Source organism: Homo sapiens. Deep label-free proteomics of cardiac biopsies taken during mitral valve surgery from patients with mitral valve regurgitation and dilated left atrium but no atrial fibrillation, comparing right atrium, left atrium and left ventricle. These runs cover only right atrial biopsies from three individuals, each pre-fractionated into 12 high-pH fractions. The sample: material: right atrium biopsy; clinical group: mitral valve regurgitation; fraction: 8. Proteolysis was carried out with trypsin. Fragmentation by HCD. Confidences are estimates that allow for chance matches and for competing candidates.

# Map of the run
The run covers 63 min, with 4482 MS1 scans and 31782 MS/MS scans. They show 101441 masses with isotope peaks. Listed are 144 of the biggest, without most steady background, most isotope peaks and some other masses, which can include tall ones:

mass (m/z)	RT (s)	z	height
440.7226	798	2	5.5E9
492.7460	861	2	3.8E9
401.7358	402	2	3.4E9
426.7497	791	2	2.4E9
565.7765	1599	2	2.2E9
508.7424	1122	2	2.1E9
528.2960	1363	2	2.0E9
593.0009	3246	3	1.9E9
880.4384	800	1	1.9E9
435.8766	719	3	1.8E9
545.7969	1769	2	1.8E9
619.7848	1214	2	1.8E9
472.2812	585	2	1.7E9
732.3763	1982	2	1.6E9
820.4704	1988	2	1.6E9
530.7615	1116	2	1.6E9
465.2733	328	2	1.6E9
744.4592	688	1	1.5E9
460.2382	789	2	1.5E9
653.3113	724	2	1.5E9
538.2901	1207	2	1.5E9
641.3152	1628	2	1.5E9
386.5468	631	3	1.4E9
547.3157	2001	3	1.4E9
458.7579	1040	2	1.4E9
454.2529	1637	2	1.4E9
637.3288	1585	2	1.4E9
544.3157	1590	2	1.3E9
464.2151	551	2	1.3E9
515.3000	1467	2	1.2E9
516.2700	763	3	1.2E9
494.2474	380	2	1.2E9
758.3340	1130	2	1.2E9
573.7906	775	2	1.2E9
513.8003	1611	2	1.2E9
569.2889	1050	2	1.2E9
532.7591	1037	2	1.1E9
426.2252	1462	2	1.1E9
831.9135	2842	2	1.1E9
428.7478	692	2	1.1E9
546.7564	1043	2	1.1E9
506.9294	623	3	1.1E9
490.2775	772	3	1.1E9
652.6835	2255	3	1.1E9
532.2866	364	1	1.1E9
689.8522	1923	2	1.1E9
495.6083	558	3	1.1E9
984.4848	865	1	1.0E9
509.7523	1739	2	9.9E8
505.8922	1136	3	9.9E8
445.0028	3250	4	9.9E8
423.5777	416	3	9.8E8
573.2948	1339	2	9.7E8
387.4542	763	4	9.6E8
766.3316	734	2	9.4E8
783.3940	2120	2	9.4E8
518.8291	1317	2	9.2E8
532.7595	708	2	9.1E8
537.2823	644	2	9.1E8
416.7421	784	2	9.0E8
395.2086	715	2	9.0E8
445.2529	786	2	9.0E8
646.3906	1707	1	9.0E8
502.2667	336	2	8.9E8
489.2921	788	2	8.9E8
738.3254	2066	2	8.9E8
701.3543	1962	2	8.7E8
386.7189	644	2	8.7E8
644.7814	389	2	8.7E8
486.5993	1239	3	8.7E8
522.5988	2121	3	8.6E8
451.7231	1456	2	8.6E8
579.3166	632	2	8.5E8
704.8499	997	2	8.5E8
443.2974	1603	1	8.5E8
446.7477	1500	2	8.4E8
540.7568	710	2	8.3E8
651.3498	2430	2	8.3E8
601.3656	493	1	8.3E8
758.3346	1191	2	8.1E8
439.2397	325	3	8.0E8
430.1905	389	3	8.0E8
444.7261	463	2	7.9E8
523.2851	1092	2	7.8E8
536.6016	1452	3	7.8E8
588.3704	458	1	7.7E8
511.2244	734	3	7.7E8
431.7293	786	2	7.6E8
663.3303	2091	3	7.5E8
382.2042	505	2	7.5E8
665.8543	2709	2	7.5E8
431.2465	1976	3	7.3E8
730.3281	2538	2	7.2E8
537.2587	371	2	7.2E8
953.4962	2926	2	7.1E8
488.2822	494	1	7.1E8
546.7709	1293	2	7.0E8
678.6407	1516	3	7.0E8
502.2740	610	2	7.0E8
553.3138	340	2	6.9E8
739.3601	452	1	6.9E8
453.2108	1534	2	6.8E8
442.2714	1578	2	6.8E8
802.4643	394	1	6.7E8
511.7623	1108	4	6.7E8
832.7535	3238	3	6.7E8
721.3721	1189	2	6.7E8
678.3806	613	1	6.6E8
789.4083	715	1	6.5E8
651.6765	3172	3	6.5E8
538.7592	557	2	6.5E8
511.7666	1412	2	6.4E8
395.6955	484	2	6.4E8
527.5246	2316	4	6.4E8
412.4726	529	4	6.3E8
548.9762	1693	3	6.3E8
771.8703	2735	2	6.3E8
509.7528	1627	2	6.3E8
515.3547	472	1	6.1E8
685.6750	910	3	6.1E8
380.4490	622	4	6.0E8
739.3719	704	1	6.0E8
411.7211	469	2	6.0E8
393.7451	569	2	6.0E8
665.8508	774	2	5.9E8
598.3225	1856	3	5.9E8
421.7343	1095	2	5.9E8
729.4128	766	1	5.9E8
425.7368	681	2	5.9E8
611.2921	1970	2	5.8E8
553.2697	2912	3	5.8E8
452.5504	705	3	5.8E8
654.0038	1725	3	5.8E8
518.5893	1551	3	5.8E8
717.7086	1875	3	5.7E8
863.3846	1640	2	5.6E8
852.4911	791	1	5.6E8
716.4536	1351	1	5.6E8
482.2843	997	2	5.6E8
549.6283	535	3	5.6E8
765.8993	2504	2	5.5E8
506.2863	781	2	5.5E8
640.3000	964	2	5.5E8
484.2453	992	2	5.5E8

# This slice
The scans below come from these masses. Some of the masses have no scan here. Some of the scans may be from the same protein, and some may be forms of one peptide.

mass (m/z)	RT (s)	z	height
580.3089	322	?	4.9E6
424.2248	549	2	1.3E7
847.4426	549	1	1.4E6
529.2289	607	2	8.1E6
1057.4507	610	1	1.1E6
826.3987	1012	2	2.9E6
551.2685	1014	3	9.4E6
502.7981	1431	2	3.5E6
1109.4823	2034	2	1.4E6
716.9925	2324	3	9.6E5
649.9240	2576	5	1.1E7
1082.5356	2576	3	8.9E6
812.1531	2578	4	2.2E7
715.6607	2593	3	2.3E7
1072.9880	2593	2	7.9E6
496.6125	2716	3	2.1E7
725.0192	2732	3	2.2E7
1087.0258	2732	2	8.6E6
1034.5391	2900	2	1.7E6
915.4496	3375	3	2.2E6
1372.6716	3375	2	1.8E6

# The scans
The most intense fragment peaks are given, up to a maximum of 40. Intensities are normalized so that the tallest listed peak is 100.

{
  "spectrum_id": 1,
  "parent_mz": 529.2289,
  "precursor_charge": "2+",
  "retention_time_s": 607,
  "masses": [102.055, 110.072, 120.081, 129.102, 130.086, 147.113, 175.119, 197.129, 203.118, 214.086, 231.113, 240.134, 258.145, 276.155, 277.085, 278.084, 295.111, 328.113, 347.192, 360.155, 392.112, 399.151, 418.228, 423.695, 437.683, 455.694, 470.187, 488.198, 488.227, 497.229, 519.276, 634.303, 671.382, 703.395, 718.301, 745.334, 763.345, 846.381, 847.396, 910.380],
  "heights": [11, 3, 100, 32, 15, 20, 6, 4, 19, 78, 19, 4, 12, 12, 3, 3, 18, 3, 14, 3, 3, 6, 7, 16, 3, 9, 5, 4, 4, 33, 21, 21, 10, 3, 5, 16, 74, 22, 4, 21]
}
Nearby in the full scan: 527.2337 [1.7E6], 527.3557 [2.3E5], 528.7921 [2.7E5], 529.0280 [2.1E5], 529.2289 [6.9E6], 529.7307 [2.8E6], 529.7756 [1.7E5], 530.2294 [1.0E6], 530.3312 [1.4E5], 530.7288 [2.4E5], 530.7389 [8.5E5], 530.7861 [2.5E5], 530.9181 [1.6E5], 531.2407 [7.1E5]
Peptide candidates:
1) FM[+15.9949]EDTAAEK [0.99]
From: Aminoacylase-1 (ACY1, Q03154)
Ion assignments:
102.055  imm(E)
120.081  imm(F)
129.102  y1-H2O
130.086  y1-NH3
147.113  y1
231.113  b2-CH4SO
258.145  y2-H2O
276.155  y2
277.085  int. M[+15.9949]E
295.111  b2
347.192  y3
360.155  b3-CH4SO
392.112  int. M[+15.9949]ED
418.228  y4
423.695  y8-CH4SO++
455.694  y8++
497.229  prec-CH4SO++
519.276  y5
634.303  y6
718.301  b7-CH4SO
745.334  y7-H2O
763.345  y7
846.381  y8-CH4SO
910.380  y8

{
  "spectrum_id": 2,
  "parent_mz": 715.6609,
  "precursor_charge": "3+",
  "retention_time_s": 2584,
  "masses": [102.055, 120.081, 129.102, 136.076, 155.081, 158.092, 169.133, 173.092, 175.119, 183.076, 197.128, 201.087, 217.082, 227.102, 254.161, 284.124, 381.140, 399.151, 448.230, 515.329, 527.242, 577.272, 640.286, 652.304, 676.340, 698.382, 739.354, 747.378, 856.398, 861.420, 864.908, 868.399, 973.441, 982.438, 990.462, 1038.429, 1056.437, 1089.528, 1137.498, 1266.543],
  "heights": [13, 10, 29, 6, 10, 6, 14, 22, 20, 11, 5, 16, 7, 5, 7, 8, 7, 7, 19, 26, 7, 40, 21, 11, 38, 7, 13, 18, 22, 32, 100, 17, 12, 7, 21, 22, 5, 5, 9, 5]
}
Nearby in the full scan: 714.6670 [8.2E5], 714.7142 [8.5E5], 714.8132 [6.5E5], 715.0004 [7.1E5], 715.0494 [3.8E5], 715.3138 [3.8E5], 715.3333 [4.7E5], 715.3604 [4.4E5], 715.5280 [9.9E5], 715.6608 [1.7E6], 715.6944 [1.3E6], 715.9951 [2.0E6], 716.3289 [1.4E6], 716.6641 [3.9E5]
Peptide candidates:
1) EATDPRPC[+57.0215]EVENAVESWR [0.99]
From: F-actin-capping protein subunit alpha-2 (CAPZA2, P47755)
Ion assignments:
102.055  a1
158.092  y1-NH3
173.092  a2
175.119  y1
183.076  b2-H2O
201.087  b2
217.082  int. TD
254.161  int. PR
284.124  b3-H2O
399.151  b4-H2O
448.230  y3
577.272  y4
640.286  int. PRPC[+57.0215]E
652.304  b6-H2O
676.340  y5
739.354  int. PRPC[+57.0215]EV
747.378  y6
856.398  y14-NH3++
861.420  y7
864.908  y14++
973.441  y8-NH3
990.462  y8
1038.429  b9-H2O
1056.437  b9
1089.528  y9
1137.498  b10-H2O
1266.543  b11-H2O

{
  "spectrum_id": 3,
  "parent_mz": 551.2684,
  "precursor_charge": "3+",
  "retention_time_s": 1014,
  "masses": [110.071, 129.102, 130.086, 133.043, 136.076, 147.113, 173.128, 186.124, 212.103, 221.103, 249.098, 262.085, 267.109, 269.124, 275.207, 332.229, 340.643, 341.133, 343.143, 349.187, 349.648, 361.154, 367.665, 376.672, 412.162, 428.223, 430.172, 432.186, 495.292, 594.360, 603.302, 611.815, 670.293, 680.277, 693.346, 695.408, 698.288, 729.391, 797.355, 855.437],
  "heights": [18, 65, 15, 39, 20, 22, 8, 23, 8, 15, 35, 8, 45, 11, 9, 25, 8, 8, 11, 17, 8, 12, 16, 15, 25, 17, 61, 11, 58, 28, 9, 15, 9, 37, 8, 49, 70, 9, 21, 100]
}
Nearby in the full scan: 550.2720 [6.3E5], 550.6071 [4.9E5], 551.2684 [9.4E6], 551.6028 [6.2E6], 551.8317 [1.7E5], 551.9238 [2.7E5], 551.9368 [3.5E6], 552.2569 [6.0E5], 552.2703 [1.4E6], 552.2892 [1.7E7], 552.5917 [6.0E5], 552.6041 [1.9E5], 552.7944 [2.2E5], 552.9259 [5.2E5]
Peptide candidates:
1) EHYPNGVC[+57.0215]TVYGKK [0.99]
From: F-actin-capping protein subunit alpha-2 (CAPZA2, P47755)
Ion assignments:
110.071  imm(H)
129.102  y1-H2O
130.086  y1-NH3
133.043  imm(C(cam))
136.076  imm(Y)
147.113  y1
186.124  int. GK
212.103  int. PN
249.098  b2-H2O
262.085  int. C[+57.0215]T
267.109  b2
269.124  int. PNG
275.207  y2
332.229  y3
340.643  b6-H2O++
341.133  b6-NH3++
343.143  int. VC[+57.0215]T-H2O
349.187  int. YGK
349.648  b6++
361.154  int. VC[+57.0215]T
412.162  b3-H2O
428.223  y7++
430.172  b3
432.186  int. YPNG
495.292  y4
594.360  y5
603.302  y11-NH3++
611.815  y11++
670.293  a6
680.277  b6-H2O
693.346  y12++
695.408  y6
698.288  b6
797.355  b7
855.437  y7

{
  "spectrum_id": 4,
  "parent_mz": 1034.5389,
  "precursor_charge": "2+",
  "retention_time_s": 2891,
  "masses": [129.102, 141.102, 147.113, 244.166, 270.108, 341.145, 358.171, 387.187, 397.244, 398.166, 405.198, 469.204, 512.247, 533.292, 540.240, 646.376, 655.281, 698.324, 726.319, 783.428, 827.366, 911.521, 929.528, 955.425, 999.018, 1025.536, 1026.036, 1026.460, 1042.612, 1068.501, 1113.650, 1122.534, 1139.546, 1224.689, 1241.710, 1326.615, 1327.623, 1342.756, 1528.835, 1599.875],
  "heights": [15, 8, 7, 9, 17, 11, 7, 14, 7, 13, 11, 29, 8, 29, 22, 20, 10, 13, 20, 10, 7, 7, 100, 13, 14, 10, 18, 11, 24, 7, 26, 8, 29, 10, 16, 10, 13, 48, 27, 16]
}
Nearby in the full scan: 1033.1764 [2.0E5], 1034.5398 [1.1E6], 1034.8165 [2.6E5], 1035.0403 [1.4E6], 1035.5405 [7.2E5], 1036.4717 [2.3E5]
Peptide candidates:
1) APGDQAWTQALPSVIKEEK [0.99]
From: D-glutamate cyclase, mitochondrial (DGLUCY, Q7Z3D6)
Ion assignments:
129.102  y1-H2O
141.102  a2
147.113  y1
270.108  int. PGD
341.145  b4
387.187  y3-H2O
397.244  int. LPSV
398.166  int. PGDQ
405.198  y3
469.204  b5
512.247  a6
533.292  y4
540.240  b6
646.376  y5
655.281  int. PGDQAW
698.324  a7
726.319  b7
827.366  b8
911.521  y8-H2O
929.528  y8
955.425  b9
999.018  y18++
1025.536  prec-H2O++
1026.036  prec-H2O++ isotope
1026.460  b10
1042.612  y9
1113.650  y10
1139.546  b11
1224.689  y11-NH3
1241.710  y11
1342.756  y12
1528.835  y13
1599.875  y14

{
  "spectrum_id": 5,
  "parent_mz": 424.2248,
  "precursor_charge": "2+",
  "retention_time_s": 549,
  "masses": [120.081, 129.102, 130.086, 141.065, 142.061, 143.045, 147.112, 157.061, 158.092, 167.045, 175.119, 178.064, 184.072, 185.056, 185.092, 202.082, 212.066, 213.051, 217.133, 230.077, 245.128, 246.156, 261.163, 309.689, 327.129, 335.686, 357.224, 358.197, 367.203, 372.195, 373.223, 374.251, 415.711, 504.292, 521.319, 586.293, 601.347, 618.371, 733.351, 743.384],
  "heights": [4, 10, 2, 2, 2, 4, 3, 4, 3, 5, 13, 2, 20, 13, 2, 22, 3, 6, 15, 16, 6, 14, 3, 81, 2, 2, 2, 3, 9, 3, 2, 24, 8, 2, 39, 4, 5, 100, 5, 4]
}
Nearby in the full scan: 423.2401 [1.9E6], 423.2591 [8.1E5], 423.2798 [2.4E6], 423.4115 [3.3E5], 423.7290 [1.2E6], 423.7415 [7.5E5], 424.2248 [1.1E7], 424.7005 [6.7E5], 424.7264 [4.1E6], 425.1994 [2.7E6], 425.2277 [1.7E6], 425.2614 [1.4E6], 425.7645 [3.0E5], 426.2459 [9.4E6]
Peptide candidates:
1) NDPFKAR [0.99]
From: Zyxin (ZYX, Q15942)
Ion assignments:
120.081  imm(F)
158.092  y1-NH3
175.119  y1
202.082  a2
212.066  b2-H2O
213.051  b2-NH3
217.133  int. PF-CO
230.077  b2
245.128  int. PF
246.156  y2
261.163  y4++
309.689  y5++
327.129  b3
357.224  y3-NH3
358.197  y6-H2O++
367.203  y6++
373.223  int. PFK
374.251  y3
415.711  prec-NH3++
504.292  y4-NH3
521.319  y4
601.347  y5-NH3
618.371  y5

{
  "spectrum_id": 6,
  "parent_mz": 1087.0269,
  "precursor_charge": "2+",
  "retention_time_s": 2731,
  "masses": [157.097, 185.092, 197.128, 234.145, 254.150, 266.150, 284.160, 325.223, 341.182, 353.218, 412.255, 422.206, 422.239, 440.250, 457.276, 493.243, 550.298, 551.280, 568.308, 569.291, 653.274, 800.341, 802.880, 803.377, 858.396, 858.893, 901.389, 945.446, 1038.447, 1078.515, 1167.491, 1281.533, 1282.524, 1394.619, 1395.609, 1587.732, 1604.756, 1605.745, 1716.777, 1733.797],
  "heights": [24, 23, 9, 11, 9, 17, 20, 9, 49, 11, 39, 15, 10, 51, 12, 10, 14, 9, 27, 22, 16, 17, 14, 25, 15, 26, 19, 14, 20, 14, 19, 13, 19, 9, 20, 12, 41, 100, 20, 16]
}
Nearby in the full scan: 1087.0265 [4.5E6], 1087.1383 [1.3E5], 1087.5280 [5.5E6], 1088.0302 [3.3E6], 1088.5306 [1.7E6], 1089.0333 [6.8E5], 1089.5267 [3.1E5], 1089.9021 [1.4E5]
Peptide candidates:
1) SPVGVQPILN[+0.9840]EHTFC[+57.0215]AGMSK [0.85]
2) SPVGVQ[+0.9840]PILNEHTFC[+57.0215]AGMSK [0.10]
Localization is not certain.
From: Haptoglobin (HP, P00738)
Ion assignments for the first candidate:
157.097  a2
185.092  b2
197.128  int. PV
234.145  y2
254.150  int. PVG
266.150  b3-H2O
284.160  b3
341.182  b4
353.218  int. PVGV
412.255  a5
422.206  y4
422.239  b5-H2O
440.250  b5
493.243  y5
550.298  b6-H2O
551.280  b6-NH3
568.308  b6
653.274  y6
800.341  y7
803.377  y14++
858.396  y15-H2O++
858.893  y15-NH3++
901.389  y8
945.446  y17++
1038.447  y9
1078.515  prec-NH3++
1167.491  y10
1282.524  y11
1395.609  y12
1587.732  y14-H2O
1605.745  y14
1716.777  y15-NH3
1733.797  y15

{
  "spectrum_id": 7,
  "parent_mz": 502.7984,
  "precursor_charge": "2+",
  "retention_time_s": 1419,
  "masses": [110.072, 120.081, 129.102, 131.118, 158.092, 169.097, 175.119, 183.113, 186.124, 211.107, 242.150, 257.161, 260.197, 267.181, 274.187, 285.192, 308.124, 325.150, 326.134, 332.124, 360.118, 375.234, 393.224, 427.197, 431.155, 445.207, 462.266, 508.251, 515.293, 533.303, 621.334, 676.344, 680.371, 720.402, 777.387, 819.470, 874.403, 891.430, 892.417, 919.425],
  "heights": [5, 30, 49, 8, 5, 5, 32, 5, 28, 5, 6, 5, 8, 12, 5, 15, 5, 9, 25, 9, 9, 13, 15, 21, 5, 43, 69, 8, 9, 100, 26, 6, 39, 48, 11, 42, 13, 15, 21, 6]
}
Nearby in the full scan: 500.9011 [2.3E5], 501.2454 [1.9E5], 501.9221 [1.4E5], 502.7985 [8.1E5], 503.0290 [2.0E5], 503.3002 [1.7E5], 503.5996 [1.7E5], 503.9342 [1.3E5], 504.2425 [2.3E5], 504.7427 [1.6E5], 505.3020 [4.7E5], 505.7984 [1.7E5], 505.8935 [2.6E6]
Peptide candidates:
1) GKVVIDAFR [0.99]
From: 26S proteasome non-ATPase regulatory subunit 14 (PSMD14, O00487)
Ion assignments:
120.081  imm(F)
158.092  y1-NH3
169.097  b2-NH3
175.119  y1
186.124  b2
267.181  b3-H2O
285.192  b3
393.224  y3
508.251  y4
621.334  y5
720.402  y6
819.470  y7

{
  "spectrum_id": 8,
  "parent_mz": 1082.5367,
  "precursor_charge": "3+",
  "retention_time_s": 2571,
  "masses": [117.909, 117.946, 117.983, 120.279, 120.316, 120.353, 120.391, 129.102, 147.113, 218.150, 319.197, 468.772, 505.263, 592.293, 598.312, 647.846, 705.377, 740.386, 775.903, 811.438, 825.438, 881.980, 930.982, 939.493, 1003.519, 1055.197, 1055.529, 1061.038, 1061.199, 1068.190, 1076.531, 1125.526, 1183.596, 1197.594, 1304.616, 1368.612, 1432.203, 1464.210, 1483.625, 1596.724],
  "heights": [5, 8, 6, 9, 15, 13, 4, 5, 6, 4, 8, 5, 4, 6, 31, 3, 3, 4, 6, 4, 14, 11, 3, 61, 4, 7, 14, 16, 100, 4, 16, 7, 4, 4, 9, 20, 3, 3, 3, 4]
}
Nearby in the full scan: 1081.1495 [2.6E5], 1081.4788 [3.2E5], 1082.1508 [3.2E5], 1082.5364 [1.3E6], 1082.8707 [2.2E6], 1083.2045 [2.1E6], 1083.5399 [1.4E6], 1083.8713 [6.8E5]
Peptide candidates:
1) KPRPTRAEGSDVANAVLDGADC[+57.0215]IM[+15.9949]LSGETAK [0.99]
From: Pyruvate kinase PKM (PKM, P14618)
Ion assignments:
129.102  y1-H2O
147.113  y1
218.150  y2
319.197  y3
468.772  b8++
505.263  y5
592.293  y6
598.312  b11++
647.846  b12++
705.377  y7
740.386  b14++
775.903  b15++
825.438  b16++
881.980  b17++
930.982  b18-NH3++
939.493  b18++
1003.519  b20++
1061.038  b21++
1061.199  prec-CH4SO+++
1076.531  prec-H2O+++
1125.526  y10
1197.594  b23++
1304.616  y13-CH4SO
1368.612  y13
1464.210  b28++
1483.625  y14
1596.724  y15

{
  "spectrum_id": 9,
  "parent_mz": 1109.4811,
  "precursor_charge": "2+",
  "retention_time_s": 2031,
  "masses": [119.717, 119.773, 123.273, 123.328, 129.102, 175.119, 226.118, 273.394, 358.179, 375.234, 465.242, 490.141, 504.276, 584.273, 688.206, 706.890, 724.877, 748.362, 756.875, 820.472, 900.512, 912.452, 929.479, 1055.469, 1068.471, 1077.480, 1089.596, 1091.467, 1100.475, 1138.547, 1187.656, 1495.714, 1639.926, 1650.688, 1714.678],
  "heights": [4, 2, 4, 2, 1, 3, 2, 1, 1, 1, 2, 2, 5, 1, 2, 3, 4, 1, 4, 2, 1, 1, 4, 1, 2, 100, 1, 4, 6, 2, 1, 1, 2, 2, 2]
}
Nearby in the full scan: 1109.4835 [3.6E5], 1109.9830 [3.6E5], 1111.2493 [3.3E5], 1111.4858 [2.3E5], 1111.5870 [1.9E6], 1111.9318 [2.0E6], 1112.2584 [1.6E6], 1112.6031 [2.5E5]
Peptide candidates:
1) C[+39.9949]SVC[+57.0215]SEPIM[+15.9949]PEPGRDETVR [0.35]
From: Zyxin (ZYX, Q15942), if the peptide is right
Ion assignments:
175.119  y1
375.234  y3
490.141  b4
504.276  y4
688.206  b6-H2O
724.877  y13-CH4SO++
748.362  y13-NH3++
756.875  y13++
912.452  y8-NH3
929.479  y8
1077.480  prec-CH4SO++
1100.475  prec-H2O++
1138.547  y10-NH3
1495.714  y13-NH3
1650.688  b15-CH4SO
1714.678  b15

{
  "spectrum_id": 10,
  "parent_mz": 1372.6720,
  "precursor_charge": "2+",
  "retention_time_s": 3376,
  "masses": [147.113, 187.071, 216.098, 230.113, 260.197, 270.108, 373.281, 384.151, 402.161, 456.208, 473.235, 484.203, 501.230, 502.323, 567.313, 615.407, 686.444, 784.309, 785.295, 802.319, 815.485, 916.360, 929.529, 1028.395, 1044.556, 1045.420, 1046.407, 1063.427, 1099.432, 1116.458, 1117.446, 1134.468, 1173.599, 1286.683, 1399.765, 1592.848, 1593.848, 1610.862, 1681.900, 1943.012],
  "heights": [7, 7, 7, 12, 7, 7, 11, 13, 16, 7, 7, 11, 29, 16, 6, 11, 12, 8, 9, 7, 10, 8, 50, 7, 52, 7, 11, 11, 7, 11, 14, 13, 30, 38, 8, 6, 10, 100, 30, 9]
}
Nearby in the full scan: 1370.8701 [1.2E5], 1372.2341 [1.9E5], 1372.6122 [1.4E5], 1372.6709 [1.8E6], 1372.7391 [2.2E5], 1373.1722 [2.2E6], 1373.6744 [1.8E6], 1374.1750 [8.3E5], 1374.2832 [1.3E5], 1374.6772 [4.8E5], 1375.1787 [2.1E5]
Peptide candidates:
1) DATNVGDEGGFAPNILEN[+0.9840]NEALELLK [0.90]
2) DATNVGDEGGFAPNILENN[+0.9840]EALELLK [0.10]
Localization is not certain.
From: Beta-enolase (ENO3, P13929)
Ion assignments for the first candidate:
147.113  y1
187.071  b2
216.098  int. TN
260.197  y2
270.108  b3-H2O
373.281  y3
384.151  b4-H2O
402.161  b4
473.235  a5
484.203  b5-NH3
501.230  b5
502.323  y4
567.313  int. PNILE
615.407  y5
686.444  y6
784.309  b8-H2O
785.295  b8-NH3
802.319  b8
815.485  y7
916.360  b10
929.529  y8
1044.556  y9
1045.420  b11-H2O
1046.407  b11-NH3
1063.427  b11
1116.458  b12-H2O
1117.446  b12-NH3
1134.468  b12
1173.599  y10
1286.683  y11
1399.765  y12
1592.848  y14-H2O
1593.848  y14-NH3
1610.862  y14
1681.900  y15
1943.012  y18

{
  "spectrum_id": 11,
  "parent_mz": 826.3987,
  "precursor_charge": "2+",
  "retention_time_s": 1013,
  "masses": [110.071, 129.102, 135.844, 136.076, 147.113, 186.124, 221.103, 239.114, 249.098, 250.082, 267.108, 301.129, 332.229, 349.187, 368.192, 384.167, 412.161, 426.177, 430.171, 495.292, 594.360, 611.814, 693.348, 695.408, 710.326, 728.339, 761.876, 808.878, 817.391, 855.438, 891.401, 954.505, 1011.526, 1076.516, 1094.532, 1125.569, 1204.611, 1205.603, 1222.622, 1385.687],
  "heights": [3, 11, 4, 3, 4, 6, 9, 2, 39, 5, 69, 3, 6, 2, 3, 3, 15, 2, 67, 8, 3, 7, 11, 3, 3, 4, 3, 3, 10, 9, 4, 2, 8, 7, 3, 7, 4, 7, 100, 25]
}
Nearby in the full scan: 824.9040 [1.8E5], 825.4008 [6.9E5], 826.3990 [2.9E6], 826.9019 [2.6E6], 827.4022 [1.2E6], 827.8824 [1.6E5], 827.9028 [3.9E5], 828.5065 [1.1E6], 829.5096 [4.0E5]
Same neutral mass as scan 3, at another charge and at about the same time. Shared peaks include scan 3's y1, y3, y4, y5, y6, y7, y11++ and y12++.
Peptide candidates:
1) EHYPNGVC[+57.0215]TVYGKK [0.99]
From: F-actin-capping protein subunit alpha-2 (CAPZA2, P47755)
Ion assignments:
110.071  imm(H)
129.102  y1-H2O
136.076  imm(Y)
147.113  y1
186.124  int. GK
239.114  a2
249.098  b2-H2O
267.108  b2
301.129  int. HY
332.229  y3
349.187  int. YGK
368.192  int. PNGV
412.161  b3-H2O
430.171  b3
495.292  y4
594.360  y5
611.814  y11++
693.348  y12++
695.408  y6
761.876  y13++
817.391  prec-H2O++
855.438  y7
954.505  y8
1011.526  y9
1125.569  y10
1204.611  y11-H2O
1205.603  y11-NH3
1222.622  y11
1385.687  y12

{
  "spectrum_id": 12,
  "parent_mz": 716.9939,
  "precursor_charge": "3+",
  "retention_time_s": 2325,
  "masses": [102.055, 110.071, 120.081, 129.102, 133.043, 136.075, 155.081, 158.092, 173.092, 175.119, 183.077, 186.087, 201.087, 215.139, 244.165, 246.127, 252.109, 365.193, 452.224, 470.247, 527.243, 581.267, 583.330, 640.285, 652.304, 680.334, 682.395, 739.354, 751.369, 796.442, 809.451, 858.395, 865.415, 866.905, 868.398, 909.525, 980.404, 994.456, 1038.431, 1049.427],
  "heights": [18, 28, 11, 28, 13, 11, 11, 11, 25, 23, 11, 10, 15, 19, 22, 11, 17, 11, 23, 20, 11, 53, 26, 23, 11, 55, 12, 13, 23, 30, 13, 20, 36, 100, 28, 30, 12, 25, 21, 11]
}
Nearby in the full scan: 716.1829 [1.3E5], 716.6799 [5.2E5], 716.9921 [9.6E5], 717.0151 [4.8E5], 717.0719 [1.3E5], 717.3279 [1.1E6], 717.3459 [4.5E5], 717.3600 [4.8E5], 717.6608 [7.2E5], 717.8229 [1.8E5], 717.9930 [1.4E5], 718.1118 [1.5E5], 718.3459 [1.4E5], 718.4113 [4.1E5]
Compared with scan 2, this peptide measures about 4.00 Da heavier. Shared peaks include that scan's b2 and y1. Moved by the same mass: scan 2's y3 to 452.224, y4 to 581.267, y5 to 680.334, y6 to 751.369, y7 to 865.415.
Peptide candidates:
1) EATDPRPC[+57.0215]EVENAVESW[+3.9949]R [0.90]
From: F-actin-capping protein subunit alpha-2 (CAPZA2, P47755)
Ion assignments:
102.055  a1
133.043  imm(C(cam))
158.092  y1-NH3
173.092  a2
175.119  y1
183.077  b2-H2O
186.087  int. NA
201.087  b2
365.193  y2
452.224  y3
581.267  y4
640.285  int. PRPC[+57.0215]E
652.304  b6-H2O
680.334  y5
739.354  int. PRPC[+57.0215]EV
751.369  y6
858.395  y14-NH3++
865.415  y7
866.905  y14++
994.456  y8
1038.431  b9-H2O

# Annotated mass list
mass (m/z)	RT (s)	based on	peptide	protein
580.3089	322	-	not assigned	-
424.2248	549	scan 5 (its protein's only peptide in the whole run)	NDPFKAR	ZYX (rests on one peptide)
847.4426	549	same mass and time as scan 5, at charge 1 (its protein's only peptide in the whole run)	NDPFKAR	ZYX (rests on one peptide)
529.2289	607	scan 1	FM[+15.9949]EDTAAEK	ACY1
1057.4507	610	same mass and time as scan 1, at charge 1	FM[+15.9949]EDTAAEK	ACY1
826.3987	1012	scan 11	EHYPNGVC[+57.0215]TVYGKK	CAPZA2
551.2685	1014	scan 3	EHYPNGVC[+57.0215]TVYGKK	CAPZA2
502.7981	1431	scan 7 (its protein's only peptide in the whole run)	GKVVIDAFR	PSMD14 (rests on one peptide)
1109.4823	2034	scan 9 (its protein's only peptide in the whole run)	C[+39.9949]SVC[+57.0215]SEPIM[+15.9949]PEPGRDETVR (only a guess)	ZYX, if the peptide is right (rests on one peptide)
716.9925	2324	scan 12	EATDPRPC[+57.0215]EVENAVESW[+3.9949]R	CAPZA2
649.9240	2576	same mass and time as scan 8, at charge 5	KPRPTRAEGSDVANAVLDGADC[+57.0215]IM[+15.9949]LSGETAK	PKM
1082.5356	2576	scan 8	KPRPTRAEGSDVANAVLDGADC[+57.0215]IM[+15.9949]LSGETAK	PKM
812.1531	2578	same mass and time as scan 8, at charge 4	KPRPTRAEGSDVANAVLDGADC[+57.0215]IM[+15.9949]LSGETAK	PKM
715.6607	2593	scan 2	EATDPRPC[+57.0215]EVENAVESWR	CAPZA2
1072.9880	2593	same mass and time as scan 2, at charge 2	EATDPRPC[+57.0215]EVENAVESWR	CAPZA2
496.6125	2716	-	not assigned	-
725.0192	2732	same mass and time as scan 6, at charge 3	SPVGVQPILN[+0.9840]EHTFC[+57.0215]AGMSK (site uncertain)	HP
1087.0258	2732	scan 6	SPVGVQPILN[+0.9840]EHTFC[+57.0215]AGMSK (site uncertain)	HP
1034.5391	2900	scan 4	APGDQAWTQALPSVIKEEK	DGLUCY
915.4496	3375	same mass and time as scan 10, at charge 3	DATNVGDEGGFAPNILEN[+0.9840]NEALELLK (site uncertain)	ENO3
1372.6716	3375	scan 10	DATNVGDEGGFAPNILEN[+0.9840]NEALELLK (site uncertain)	ENO3

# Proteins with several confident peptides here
- Scans 2, 3, 11 and 12: 2 peptides of F-actin-capping protein subunit alpha-2 (CAPZA2, P47755). These scans cover residues 104-121 and 134-147 of its 286 residues.